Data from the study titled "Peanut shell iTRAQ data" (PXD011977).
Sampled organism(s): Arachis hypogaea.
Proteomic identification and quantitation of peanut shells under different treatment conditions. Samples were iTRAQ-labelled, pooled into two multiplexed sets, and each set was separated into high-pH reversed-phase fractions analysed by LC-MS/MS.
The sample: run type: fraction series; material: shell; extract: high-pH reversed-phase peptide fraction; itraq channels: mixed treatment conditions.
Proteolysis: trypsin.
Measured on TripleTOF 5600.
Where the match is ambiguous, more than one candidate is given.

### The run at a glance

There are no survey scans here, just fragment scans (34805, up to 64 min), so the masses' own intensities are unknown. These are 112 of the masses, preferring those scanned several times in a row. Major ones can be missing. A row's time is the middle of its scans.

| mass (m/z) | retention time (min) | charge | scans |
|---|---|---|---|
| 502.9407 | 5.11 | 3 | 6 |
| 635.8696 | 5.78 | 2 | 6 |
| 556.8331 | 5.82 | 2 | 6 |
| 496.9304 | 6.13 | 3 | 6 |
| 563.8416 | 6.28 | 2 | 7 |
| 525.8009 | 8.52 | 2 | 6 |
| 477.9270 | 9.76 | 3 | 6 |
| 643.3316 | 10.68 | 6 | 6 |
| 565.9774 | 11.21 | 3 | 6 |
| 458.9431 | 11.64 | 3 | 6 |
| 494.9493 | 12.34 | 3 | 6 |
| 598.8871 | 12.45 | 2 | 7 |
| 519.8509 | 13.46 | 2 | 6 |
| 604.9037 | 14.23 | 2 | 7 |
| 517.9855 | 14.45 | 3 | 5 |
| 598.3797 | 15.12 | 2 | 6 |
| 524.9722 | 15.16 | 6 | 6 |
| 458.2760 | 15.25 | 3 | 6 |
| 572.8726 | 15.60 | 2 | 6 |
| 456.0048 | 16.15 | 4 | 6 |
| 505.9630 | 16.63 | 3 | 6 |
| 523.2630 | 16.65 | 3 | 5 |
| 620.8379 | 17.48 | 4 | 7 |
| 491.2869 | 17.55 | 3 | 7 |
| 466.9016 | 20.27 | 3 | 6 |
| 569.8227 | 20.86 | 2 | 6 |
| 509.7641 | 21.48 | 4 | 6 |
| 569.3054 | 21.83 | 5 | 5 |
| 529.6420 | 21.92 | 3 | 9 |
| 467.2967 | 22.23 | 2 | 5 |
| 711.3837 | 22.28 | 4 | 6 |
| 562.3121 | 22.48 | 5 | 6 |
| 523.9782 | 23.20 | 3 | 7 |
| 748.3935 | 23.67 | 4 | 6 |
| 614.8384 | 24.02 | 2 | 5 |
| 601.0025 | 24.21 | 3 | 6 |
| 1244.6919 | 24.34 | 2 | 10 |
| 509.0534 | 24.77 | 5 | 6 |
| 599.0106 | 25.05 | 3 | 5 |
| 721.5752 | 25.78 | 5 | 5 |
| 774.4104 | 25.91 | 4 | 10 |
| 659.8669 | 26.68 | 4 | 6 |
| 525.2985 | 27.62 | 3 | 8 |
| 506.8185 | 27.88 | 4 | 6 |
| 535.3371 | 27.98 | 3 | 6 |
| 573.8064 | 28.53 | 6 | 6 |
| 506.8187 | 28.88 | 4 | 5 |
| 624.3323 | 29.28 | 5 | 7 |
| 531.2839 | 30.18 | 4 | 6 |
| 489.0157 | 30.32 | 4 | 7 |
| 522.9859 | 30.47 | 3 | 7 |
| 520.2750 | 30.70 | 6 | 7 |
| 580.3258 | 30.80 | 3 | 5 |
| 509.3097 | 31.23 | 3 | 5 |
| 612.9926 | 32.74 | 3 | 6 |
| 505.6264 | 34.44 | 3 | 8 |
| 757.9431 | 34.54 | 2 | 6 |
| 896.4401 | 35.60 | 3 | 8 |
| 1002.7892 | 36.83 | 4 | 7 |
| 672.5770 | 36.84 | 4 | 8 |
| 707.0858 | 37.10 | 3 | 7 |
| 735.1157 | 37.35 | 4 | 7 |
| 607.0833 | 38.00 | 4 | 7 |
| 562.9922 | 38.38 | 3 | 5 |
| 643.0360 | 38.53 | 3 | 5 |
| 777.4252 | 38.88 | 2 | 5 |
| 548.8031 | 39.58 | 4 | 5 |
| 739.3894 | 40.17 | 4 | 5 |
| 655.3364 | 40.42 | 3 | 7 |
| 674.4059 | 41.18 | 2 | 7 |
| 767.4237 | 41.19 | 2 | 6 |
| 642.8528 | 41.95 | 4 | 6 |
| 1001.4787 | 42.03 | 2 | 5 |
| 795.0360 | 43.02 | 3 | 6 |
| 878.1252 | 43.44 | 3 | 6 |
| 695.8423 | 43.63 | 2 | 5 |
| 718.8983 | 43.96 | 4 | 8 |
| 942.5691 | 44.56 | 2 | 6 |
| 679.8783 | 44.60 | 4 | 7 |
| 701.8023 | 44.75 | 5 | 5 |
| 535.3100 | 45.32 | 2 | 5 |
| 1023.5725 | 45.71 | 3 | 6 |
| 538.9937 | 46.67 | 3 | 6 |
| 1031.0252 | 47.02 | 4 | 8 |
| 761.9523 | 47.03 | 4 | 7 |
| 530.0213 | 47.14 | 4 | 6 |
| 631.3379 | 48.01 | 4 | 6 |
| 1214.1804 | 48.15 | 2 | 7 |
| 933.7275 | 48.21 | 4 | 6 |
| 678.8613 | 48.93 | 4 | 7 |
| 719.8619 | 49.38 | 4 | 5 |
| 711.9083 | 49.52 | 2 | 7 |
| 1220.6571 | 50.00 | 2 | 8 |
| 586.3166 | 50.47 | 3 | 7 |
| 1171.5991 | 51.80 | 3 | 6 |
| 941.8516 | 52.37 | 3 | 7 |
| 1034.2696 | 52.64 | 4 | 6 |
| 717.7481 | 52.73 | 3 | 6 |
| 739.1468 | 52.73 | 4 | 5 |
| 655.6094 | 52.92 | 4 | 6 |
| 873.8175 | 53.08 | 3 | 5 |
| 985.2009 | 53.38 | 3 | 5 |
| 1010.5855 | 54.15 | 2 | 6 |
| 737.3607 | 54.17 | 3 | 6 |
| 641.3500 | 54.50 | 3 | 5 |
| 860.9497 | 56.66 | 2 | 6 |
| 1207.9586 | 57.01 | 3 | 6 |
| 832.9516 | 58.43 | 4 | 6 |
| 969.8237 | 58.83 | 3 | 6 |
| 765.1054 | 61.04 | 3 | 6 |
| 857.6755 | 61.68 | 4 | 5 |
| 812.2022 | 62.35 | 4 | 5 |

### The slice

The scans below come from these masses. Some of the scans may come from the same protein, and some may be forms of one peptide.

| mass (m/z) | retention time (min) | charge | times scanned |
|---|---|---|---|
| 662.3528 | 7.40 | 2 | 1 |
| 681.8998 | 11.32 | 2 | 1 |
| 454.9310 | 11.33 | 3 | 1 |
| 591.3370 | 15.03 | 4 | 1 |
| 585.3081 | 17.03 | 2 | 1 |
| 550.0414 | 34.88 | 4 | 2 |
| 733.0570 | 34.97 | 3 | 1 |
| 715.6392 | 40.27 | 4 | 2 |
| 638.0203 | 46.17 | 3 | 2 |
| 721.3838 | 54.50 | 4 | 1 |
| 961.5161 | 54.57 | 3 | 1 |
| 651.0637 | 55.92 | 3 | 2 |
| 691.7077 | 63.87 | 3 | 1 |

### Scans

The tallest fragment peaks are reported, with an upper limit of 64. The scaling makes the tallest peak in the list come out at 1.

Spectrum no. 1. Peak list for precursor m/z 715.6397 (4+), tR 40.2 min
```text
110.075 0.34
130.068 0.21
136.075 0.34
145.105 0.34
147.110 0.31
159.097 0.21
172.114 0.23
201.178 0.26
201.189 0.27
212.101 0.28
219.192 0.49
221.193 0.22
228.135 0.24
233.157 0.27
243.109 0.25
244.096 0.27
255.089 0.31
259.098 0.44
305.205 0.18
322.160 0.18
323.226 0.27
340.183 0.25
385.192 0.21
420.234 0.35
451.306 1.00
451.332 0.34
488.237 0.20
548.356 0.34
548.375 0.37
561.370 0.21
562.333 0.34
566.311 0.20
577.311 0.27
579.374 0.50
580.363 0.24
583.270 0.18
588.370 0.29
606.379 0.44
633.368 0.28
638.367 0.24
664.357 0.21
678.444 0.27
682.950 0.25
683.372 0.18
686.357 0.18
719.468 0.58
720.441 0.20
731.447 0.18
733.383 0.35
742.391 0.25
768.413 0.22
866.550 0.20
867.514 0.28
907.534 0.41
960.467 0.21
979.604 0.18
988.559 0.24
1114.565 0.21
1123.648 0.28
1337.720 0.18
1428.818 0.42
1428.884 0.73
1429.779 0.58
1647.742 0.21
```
Fragment ions: 579.374 is y2+ | 588.370 is b3-H2O+ | 606.379 is b3+ | 638.367 is y9-H2O++ | 678.444 is y3+ | 719.468 is b4+ | 907.534 is y5+ | 979.604 is b6+ | 1337.720 is b9+
Top candidate: (itraq8)-SLTIFIEDNQTGSEITQVQK(itraq8)
Match confidence: 90%
Next best: none found

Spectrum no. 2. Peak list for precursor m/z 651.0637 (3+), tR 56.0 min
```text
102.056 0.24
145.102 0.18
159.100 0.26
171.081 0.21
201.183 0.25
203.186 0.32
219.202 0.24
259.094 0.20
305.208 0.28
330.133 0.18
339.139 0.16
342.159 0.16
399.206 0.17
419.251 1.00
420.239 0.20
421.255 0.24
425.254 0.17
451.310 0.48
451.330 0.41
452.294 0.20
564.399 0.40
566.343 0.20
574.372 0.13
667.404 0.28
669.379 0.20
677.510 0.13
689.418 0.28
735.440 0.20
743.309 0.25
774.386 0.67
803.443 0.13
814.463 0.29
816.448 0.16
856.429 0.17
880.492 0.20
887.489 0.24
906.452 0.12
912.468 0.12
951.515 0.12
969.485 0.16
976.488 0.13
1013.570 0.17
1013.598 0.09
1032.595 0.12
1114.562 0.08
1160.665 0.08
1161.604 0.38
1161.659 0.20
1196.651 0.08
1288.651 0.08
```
Fragment ions: no ion series assigned
Top candidate: unassigned

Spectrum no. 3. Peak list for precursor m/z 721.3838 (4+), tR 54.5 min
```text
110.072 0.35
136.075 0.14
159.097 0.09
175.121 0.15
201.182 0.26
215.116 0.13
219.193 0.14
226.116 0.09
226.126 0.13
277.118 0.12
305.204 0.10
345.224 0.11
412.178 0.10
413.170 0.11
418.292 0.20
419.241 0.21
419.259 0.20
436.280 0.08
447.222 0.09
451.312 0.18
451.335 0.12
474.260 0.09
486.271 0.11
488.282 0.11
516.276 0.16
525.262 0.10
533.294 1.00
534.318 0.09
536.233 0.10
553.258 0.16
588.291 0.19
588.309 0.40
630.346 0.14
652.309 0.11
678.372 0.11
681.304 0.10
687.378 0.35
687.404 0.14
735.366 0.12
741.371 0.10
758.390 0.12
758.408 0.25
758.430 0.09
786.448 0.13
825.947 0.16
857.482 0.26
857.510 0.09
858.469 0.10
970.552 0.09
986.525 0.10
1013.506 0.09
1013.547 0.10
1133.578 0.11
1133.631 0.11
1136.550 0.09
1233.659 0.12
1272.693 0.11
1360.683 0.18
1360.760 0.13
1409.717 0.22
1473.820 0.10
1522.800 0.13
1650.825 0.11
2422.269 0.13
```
Fragment ions: 110.072 is immonium H | 175.121 is y1+ | 215.116 is y2-NH3+ | 226.116 is int(PQ) | 277.118 is int(FE) | 345.224 is y3+ | 419.259 is b1+ | 447.222 is int(VFEA) | 474.260 is y4+ | 516.276 is b2-NH3+ | 533.294 is b2+ | 588.309 is y5+ | 630.346 is b3+ | 687.378 is y6+ | 741.371 is b4-NH3+ | 758.408 is b4+ | 786.448 is y7+ | 825.947 is b12++ | 857.482 is b5+ | 970.552 is b6+ | 986.525 is y9+ | 1013.547 is b15++ | 1133.578 is y10+ | 1272.693 is b9+ | 1409.717 is b10+ | 1473.820 is y13+ | 1522.800 is b11+
Top candidate: (itraq8)-NNPQVLGMNHIQVFEAVVNELGR
Match confidence: 99%
Next best: none found

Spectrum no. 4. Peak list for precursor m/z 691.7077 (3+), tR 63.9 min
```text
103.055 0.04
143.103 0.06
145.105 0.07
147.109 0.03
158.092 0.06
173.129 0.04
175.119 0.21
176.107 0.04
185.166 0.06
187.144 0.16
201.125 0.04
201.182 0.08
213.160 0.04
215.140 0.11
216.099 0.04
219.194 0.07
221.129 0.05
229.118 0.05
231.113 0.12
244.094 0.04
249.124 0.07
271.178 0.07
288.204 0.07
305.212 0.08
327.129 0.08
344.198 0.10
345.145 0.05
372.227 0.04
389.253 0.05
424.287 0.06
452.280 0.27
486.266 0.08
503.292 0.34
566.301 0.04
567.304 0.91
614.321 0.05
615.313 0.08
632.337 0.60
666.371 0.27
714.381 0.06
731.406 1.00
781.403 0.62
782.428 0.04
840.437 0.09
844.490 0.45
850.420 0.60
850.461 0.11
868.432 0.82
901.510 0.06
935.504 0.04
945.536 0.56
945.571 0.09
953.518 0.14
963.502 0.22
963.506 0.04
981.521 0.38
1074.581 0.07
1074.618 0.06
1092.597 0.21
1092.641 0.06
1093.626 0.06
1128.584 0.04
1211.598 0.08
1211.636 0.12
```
Fragment ions: 158.092 is y1-NH3+ | 173.129 is int(SL-CO) | 175.119 is y1+ | 185.166 is int(LV-CO) | 187.144 is int(TL-CO) | 201.125 is int(SL) | 213.160 is int(LV) | 215.140 is int(TL) | 216.099 is int(NT) | 221.129 is int(FT-CO) | 229.118 is int(VE) | 231.113 is int(FT-H2O) | 244.094 is int(EN) | 249.124 is int(FT) | 271.178 is y2-NH3+ | 288.204 is y2+ | 305.212 is whole tag | 372.227 is y3-NH3+ | 389.253 is y3+ | 424.287 is a1+ | 452.280 is b1+ | 486.266 is y4-NH3+ | 503.292 is y4+ | 567.304 is b2+ | 614.321 is y5-H2O+ | 615.313 is y5-NH3+ | 632.337 is y5+ | 666.371 is b3+ | 714.381 is y6-NH3+ | 731.406 is y6+ | 781.403 is b4+ | 840.437 is a5+ | 844.490 is y7+ | 850.420 is b5-H2O+ | 868.432 is b5+ | 945.536 is y8+ | 953.518 is a6+ | 963.506 is b6-H2O+ | 981.521 is b6+ | 1074.581 is y9-H2O+ | 1092.597 is y9+ | 1128.584 is b7+ | 1211.636 is b8-H2O+
Top candidate: (itraq8)-FDVDSLFTLVENTLR
Match confidence: 99%
Next best: none found

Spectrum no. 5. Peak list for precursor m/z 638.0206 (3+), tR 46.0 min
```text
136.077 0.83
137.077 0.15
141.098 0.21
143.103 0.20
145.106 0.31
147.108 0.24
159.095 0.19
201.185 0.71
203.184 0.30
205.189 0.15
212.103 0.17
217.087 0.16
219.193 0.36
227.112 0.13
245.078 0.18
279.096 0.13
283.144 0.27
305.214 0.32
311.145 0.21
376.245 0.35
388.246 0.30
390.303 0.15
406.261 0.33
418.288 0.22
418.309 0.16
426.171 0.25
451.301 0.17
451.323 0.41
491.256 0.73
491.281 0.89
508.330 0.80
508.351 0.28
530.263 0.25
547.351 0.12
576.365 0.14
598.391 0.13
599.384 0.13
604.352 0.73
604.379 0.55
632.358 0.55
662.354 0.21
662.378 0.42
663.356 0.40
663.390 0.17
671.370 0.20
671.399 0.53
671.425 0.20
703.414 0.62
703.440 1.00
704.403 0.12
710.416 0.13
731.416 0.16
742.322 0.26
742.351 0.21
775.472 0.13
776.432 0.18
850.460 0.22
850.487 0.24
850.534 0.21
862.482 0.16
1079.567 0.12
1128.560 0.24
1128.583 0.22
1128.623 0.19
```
Fragment ions: 136.077 is immonium Y | 376.245 is b1+ | 451.323 is y1+ | 491.281 is b2+ | 508.330 is y2+ | 576.365 is a3+ | 604.352 is b3+ | 632.358 is precursor-NH3+++ | 671.399 is y3+ | 703.440 is b4+ | 850.487 is b5+ | 1128.583 is b7+
Top candidate: (itraq8)-ADIVFYDIYGK(itraq8)
Match confidence: 99%
Next best: none found

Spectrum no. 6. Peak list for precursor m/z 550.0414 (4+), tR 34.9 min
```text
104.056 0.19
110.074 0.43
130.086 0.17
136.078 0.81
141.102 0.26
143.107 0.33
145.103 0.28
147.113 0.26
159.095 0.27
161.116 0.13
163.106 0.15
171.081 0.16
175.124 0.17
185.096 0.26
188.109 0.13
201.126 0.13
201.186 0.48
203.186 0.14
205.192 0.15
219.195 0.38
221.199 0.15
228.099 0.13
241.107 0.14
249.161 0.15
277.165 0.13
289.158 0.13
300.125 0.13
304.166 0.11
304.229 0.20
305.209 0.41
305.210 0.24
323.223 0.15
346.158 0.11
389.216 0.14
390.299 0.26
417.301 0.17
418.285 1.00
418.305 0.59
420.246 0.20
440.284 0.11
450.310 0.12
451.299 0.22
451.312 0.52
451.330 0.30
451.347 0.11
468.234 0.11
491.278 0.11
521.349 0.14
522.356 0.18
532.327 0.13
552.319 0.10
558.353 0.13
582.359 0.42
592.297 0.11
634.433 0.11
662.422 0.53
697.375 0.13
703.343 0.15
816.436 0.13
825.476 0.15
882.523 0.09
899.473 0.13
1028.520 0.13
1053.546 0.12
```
Fragment ions: 104.056 is immonium M | 136.078 is immonium Y | 305.210 is whole tag | 390.299 is a1+ | 451.312 is y1+ | 521.349 is a2+ | 582.359 is y2+ | 634.433 is a3+ | 662.422 is b3+ | 697.375 is y3+ | 825.476 is b4+ | 882.523 is b5+ | 899.473 is y5+ | 1028.520 is y6+
Top candidate: (itraq8)-IMLYGSTVETTDMK(itraq8)
Match confidence: 99%
Next best: none found

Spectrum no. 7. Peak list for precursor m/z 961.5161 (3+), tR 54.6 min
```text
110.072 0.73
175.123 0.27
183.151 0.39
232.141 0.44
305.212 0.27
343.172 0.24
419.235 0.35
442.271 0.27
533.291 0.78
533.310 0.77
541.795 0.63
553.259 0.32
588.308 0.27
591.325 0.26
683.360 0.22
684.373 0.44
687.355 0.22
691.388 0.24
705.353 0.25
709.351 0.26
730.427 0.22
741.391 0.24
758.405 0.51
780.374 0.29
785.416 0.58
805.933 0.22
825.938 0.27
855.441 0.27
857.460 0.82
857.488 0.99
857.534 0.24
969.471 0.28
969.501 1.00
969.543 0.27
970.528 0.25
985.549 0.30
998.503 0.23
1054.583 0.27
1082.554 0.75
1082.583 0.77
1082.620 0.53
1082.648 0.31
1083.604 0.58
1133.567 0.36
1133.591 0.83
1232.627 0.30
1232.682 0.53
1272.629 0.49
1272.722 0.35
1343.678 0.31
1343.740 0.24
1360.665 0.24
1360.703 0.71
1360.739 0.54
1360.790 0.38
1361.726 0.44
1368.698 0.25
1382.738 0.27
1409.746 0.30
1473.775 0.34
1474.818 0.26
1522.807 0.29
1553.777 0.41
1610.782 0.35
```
Same neutral mass as scan 3, in a different charge state and at about the same time. Recurring here: that scan's b2+, b4+, b5+, b10+, b11+, b12++, y5+ and y10+.
Fragment ions: 110.072 is immonium H | 232.141 is y2+ | 305.212 is whole tag | 533.291 is b2+ | 588.308 is y5+ | 705.353 is b10++ | 741.391 is b4-NH3+ | 758.405 is b4+ | 805.933 is y14++ | 825.938 is b12++ | 857.488 is b5+ | 969.501 is y9-NH3+ | 1133.591 is y10+ | 1232.627 is y22++ | 1232.682 is y11+ | 1343.678 is y12-NH3+ | 1360.739 is y12+ | 1409.746 is b10+ | 1522.807 is b11+
Top candidate: (itraq8)-NNPQVLGMNHIQVFEAVVNELGR
Match confidence: 99%
Next best: none found

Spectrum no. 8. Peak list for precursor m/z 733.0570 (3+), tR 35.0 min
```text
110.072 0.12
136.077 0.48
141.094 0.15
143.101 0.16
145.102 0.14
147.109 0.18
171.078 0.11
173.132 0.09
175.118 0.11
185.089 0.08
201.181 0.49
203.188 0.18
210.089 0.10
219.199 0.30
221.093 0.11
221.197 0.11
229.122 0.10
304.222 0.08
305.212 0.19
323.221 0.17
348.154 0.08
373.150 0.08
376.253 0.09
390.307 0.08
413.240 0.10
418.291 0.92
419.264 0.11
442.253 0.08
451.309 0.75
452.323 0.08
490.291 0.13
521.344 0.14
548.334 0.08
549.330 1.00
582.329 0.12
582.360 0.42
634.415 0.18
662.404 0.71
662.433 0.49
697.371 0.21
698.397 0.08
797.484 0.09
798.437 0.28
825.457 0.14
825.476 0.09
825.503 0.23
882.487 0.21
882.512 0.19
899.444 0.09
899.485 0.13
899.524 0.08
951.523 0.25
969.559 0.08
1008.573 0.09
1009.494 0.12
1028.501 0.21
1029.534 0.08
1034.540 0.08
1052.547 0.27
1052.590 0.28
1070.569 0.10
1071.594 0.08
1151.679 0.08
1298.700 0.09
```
The same neutral mass as scan 6, at another charge and at about the same time. Shared peaks include that scan's b3+, b4+, b5+, y1+, y2+ and y5+.
Fragment ions: 136.077 is immonium Y | 221.093 is int(YG) | 305.212 is whole tag | 390.307 is a1+ | 418.291 is b1+ | 451.309 is y1+ | 521.344 is a2+ | 549.330 is b2+ | 582.360 is y2+ | 634.415 is a3+ | 662.433 is b3+ | 798.437 is y4+ | 825.476 is b4+ | 882.512 is b5+ | 899.485 is y5+ | 951.523 is b6-H2O+ | 1052.590 is b7-H2O+ | 1070.569 is b7+ | 1298.700 is b9+
Top candidate: (itraq8)-IMLYGSTVETTDMK(itraq8)
Match confidence: 99%
Next best: none found

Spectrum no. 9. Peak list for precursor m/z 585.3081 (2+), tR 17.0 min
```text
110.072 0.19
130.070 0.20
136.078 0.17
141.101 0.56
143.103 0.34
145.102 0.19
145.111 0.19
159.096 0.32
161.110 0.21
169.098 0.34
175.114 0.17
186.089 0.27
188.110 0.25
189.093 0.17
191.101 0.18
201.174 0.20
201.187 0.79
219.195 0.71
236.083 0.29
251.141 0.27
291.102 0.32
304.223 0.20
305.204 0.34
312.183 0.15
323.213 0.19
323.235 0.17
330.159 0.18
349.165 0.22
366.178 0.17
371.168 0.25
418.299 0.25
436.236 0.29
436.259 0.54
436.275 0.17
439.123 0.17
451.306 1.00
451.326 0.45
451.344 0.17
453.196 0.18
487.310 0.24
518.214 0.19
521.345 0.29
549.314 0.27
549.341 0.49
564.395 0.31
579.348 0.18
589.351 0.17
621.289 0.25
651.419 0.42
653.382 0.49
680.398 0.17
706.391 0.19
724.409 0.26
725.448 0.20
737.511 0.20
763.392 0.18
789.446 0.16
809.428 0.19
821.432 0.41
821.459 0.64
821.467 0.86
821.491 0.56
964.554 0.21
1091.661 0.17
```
Fragment ions: no ion series assigned
Top candidate: unassigned

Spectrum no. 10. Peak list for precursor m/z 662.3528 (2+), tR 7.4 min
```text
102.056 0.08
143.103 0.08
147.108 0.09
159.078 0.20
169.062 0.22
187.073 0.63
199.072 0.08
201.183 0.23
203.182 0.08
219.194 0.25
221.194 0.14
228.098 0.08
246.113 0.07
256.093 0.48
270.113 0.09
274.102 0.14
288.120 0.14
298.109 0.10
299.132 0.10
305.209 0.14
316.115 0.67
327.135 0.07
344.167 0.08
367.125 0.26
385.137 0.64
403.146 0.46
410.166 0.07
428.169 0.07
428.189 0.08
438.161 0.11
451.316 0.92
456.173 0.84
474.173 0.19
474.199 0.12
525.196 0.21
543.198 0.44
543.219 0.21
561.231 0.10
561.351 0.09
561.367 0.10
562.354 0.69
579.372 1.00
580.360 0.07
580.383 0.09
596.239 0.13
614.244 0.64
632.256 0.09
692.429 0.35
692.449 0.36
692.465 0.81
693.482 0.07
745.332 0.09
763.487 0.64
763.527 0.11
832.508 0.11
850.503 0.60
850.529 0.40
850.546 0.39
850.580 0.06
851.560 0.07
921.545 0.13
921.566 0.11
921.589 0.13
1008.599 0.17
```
Fragment ions: 102.056 is a1+ | 159.078 is a2+ | 169.062 is b2-H2O+ | 187.073 is b2+ | 256.093 is int(GES-H2O) | 274.102 is int(GES) | 288.120 is a3+ | 298.109 is b3-H2O+ | 316.115 is b3+ | 385.137 is b4-H2O+ | 403.146 is b4+ | 451.316 is y1+ | 456.173 is b5-H2O+ | 543.198 is b6-H2O+ | 561.367 is y2-H2O+ | 562.354 is y2-NH3+ | 579.372 is y2+ | 614.244 is b7-H2O+ | 632.256 is b7+ | 692.465 is y3+ | 745.332 is b8+ | 763.487 is y4+ | 832.508 is y5-H2O+ | 850.529 is y5+ | 921.566 is y6+ | 1008.599 is y7+
Top candidate: (ac)-SGESASAIQK(itraq8)
Match confidence: 99%
Next best: none found

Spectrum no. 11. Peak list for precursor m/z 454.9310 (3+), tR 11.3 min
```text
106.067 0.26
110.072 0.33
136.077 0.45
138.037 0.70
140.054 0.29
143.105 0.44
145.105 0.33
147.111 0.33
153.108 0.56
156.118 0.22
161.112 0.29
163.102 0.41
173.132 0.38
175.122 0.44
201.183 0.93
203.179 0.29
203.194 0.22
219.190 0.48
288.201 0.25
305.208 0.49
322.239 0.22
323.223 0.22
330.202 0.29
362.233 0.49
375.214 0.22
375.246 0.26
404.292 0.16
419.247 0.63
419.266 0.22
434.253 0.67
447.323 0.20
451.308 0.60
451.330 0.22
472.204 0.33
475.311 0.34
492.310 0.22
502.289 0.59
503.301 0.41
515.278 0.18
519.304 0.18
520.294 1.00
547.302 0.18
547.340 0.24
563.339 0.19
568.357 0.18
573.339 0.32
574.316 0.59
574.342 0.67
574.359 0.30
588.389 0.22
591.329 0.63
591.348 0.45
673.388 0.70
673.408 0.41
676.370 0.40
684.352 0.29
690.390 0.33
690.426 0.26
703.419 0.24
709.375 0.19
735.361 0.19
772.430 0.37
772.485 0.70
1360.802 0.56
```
Fragment ions: 175.122 is y1+ | 288.201 is y2+ | 375.246 is y3+ | 419.266 is b1+ | 492.310 is a2+ | 502.289 is b2-H2O+ | 503.301 is y4+ | 563.339 is a3+ | 573.339 is b3-H2O+ | 574.316 is b3-NH3+ | 574.342 is y5+ | 591.348 is b3+ | 673.388 is b4-NH3+ | 673.408 is y6+ | 690.426 is b4+ | 772.485 is y7+
Top candidate: (itraq8)-NTAVVAQSLR
Match confidence: 99%
Next best: none found

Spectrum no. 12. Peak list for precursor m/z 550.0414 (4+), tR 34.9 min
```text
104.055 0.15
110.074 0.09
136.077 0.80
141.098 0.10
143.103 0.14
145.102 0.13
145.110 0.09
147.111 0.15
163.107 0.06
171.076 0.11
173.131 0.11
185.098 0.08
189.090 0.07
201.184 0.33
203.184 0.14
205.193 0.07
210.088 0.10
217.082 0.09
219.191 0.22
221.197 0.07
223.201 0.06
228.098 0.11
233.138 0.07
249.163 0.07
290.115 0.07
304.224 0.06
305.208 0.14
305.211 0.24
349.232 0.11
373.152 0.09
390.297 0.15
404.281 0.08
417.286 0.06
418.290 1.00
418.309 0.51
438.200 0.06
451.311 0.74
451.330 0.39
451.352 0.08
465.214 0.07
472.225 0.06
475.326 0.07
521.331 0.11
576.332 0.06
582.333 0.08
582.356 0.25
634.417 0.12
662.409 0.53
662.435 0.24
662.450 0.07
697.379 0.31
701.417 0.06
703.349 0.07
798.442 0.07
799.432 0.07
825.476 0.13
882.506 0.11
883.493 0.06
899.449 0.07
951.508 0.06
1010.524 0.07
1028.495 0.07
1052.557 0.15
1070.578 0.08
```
The same precursor as scan 6 and at about the same time. The peaks in common include that scan's b3+, b4+, b5+, y1+, y2+ and y3+.
Fragment ions: 104.055 is immonium M | 136.077 is immonium Y | 217.082 is int(TD) | 305.211 is whole tag | 390.297 is a1+ | 418.290 is b1+ | 451.311 is y1+ | 465.214 is int(MLYG) | 521.331 is a2+ | 582.356 is y2+ | 634.417 is a3+ | 662.409 is b3+ | 697.379 is y3+ | 798.442 is y4+ | 825.476 is b4+ | 882.506 is b5+ | 951.508 is b6-H2O+ | 1010.524 is y6-H2O+ | 1028.495 is y6+ | 1052.557 is b7-H2O+ | 1070.578 is b7+
Top candidate: (itraq8)-IMLYGSTVETTDMK(itraq8)
Match confidence: 99%
Next best: none found

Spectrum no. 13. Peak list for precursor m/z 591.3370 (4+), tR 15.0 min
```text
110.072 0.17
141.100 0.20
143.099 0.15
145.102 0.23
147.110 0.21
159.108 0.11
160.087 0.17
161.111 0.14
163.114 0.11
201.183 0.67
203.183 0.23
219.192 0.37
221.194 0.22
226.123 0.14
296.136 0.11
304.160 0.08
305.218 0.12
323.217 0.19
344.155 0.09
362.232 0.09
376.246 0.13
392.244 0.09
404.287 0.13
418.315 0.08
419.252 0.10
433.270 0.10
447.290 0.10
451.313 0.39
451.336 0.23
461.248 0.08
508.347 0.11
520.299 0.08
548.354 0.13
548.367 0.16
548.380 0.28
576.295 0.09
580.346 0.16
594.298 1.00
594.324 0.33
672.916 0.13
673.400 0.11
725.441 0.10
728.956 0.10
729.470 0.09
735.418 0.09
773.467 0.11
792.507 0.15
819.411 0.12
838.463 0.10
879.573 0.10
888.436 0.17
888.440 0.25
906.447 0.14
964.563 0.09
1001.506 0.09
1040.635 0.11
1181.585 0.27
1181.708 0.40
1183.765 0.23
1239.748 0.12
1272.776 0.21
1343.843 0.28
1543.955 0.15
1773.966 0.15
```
Fragment ions: 392.244 is b1+ | 451.313 is y1+ | 548.367 is y2+ | 576.295 is b3-H2O+ | 580.346 is y8++ | 594.298 is b3+ | 728.956 is y11++ | 819.411 is b5+ | 888.436 is b6-H2O+ | 906.447 is b6+ | 1001.506 is b7-H2O+ | 1272.776 is y9+ | 1343.843 is y10+ | 1543.955 is y12+
Top candidate: (itraq8)-SSDPQSLALSRPVTAPK(itraq8)
Match confidence: 99%
Next best: none found

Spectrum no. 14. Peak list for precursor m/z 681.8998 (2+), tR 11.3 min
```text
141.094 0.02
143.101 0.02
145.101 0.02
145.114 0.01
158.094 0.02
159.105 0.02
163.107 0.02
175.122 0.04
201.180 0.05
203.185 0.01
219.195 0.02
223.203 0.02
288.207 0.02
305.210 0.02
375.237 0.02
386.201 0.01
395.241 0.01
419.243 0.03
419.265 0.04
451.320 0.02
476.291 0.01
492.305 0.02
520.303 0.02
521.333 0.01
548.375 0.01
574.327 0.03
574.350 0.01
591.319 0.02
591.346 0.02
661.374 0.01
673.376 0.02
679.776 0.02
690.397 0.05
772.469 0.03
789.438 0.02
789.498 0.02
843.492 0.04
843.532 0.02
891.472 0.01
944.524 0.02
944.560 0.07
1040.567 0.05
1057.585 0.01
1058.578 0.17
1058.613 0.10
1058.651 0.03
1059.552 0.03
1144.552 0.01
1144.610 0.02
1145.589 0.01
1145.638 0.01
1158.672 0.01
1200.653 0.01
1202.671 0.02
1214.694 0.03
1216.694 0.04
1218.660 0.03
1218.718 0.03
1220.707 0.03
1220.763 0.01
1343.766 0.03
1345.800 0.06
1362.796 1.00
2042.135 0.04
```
The same neutral mass as scan 11, in a different charge state and at about the same time. The peaks in common include scan 11's b3+, y1+, y2+, y3+ and y7+.
Fragment ions: 158.094 is y1-NH3+ | 175.122 is y1+ | 288.207 is y2+ | 375.237 is y3+ | 492.305 is a2+ | 520.303 is b2+ | 574.327 is y5+ | 591.346 is b3+ | 673.376 is b4-NH3+ | 690.397 is b4+ | 772.469 is y7+ | 843.492 is y8+ | 944.560 is y9+ | 1057.585 is b8-H2O+ | 1058.578 is b8-NH3+
Top candidate: (itraq8)-NTAVVAQSLR
Match confidence: 99%
Next best: none found

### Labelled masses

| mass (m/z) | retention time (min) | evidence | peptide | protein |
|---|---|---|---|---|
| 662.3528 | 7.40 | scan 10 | (ac)-SGESASAIQK(itraq8) | PITH domain-containing protein (A0A6B9V7N0) |
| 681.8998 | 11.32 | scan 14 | (itraq8)-NTAVVAQSLR | Glycoside hydrolase family 5 domain-containing protein (A0A445E6U9) |
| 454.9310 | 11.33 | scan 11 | (itraq8)-NTAVVAQSLR | Glycoside hydrolase family 5 domain-containing protein (A0A445E6U9) |
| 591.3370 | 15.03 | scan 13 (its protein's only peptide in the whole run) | (itraq8)-SSDPQSLALSRPVTAPK(itraq8) | SAP domain-containing protein (A0A444ZXE2) (rests on one peptide) |
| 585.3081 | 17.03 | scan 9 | unlabelled | - |
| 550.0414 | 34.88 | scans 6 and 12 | (itraq8)-IMLYGSTVETTDMK(itraq8) | PITH domain-containing protein (A0A6B9V7N0) |
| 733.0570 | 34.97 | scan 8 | (itraq8)-IMLYGSTVETTDMK(itraq8) | PITH domain-containing protein (A0A6B9V7N0) |
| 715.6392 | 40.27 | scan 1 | (itraq8)-SLTIFIEDNQTGSEITQVQK(itraq8) | PITH domain-containing protein (A0A6B9V7N0) |
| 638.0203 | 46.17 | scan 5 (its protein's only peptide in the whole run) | (itraq8)-ADIVFYDIYGK(itraq8) | Purple acid phosphatase (A0A444ZSJ4) (rests on one peptide) |
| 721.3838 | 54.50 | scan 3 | (itraq8)-NNPQVLGMNHIQVFEAVVNELGR | Glycoside hydrolase family 5 domain-containing protein (A0A445E6U9) |
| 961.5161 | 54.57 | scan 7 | (itraq8)-NNPQVLGMNHIQVFEAVVNELGR | Glycoside hydrolase family 5 domain-containing protein (A0A445E6U9) |
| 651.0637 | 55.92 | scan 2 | unlabelled | - |
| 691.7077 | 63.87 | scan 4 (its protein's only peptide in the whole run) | (itraq8)-FDVDSLFTLVENTLR | Protein SIEVE ELEMENT OCCLUSION B (A0A445BHW9) (rests on one peptide) |

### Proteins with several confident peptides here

- Scans 1, 6, 8, 10 and 12: 3 peptides of PITH domain-containing protein (DS421_19g655410, A0A6B9V7N0). These scans cover residues 2-11 and 135-168 of its 176 residues.
- Scans 3, 7, 11 and 14: 2 peptides of Glycoside hydrolase family 5 domain-containing protein (Ahy_A02g005385, A0A445E6U9). These scans cover residues 121-143 and 194-203 of its 542 residues.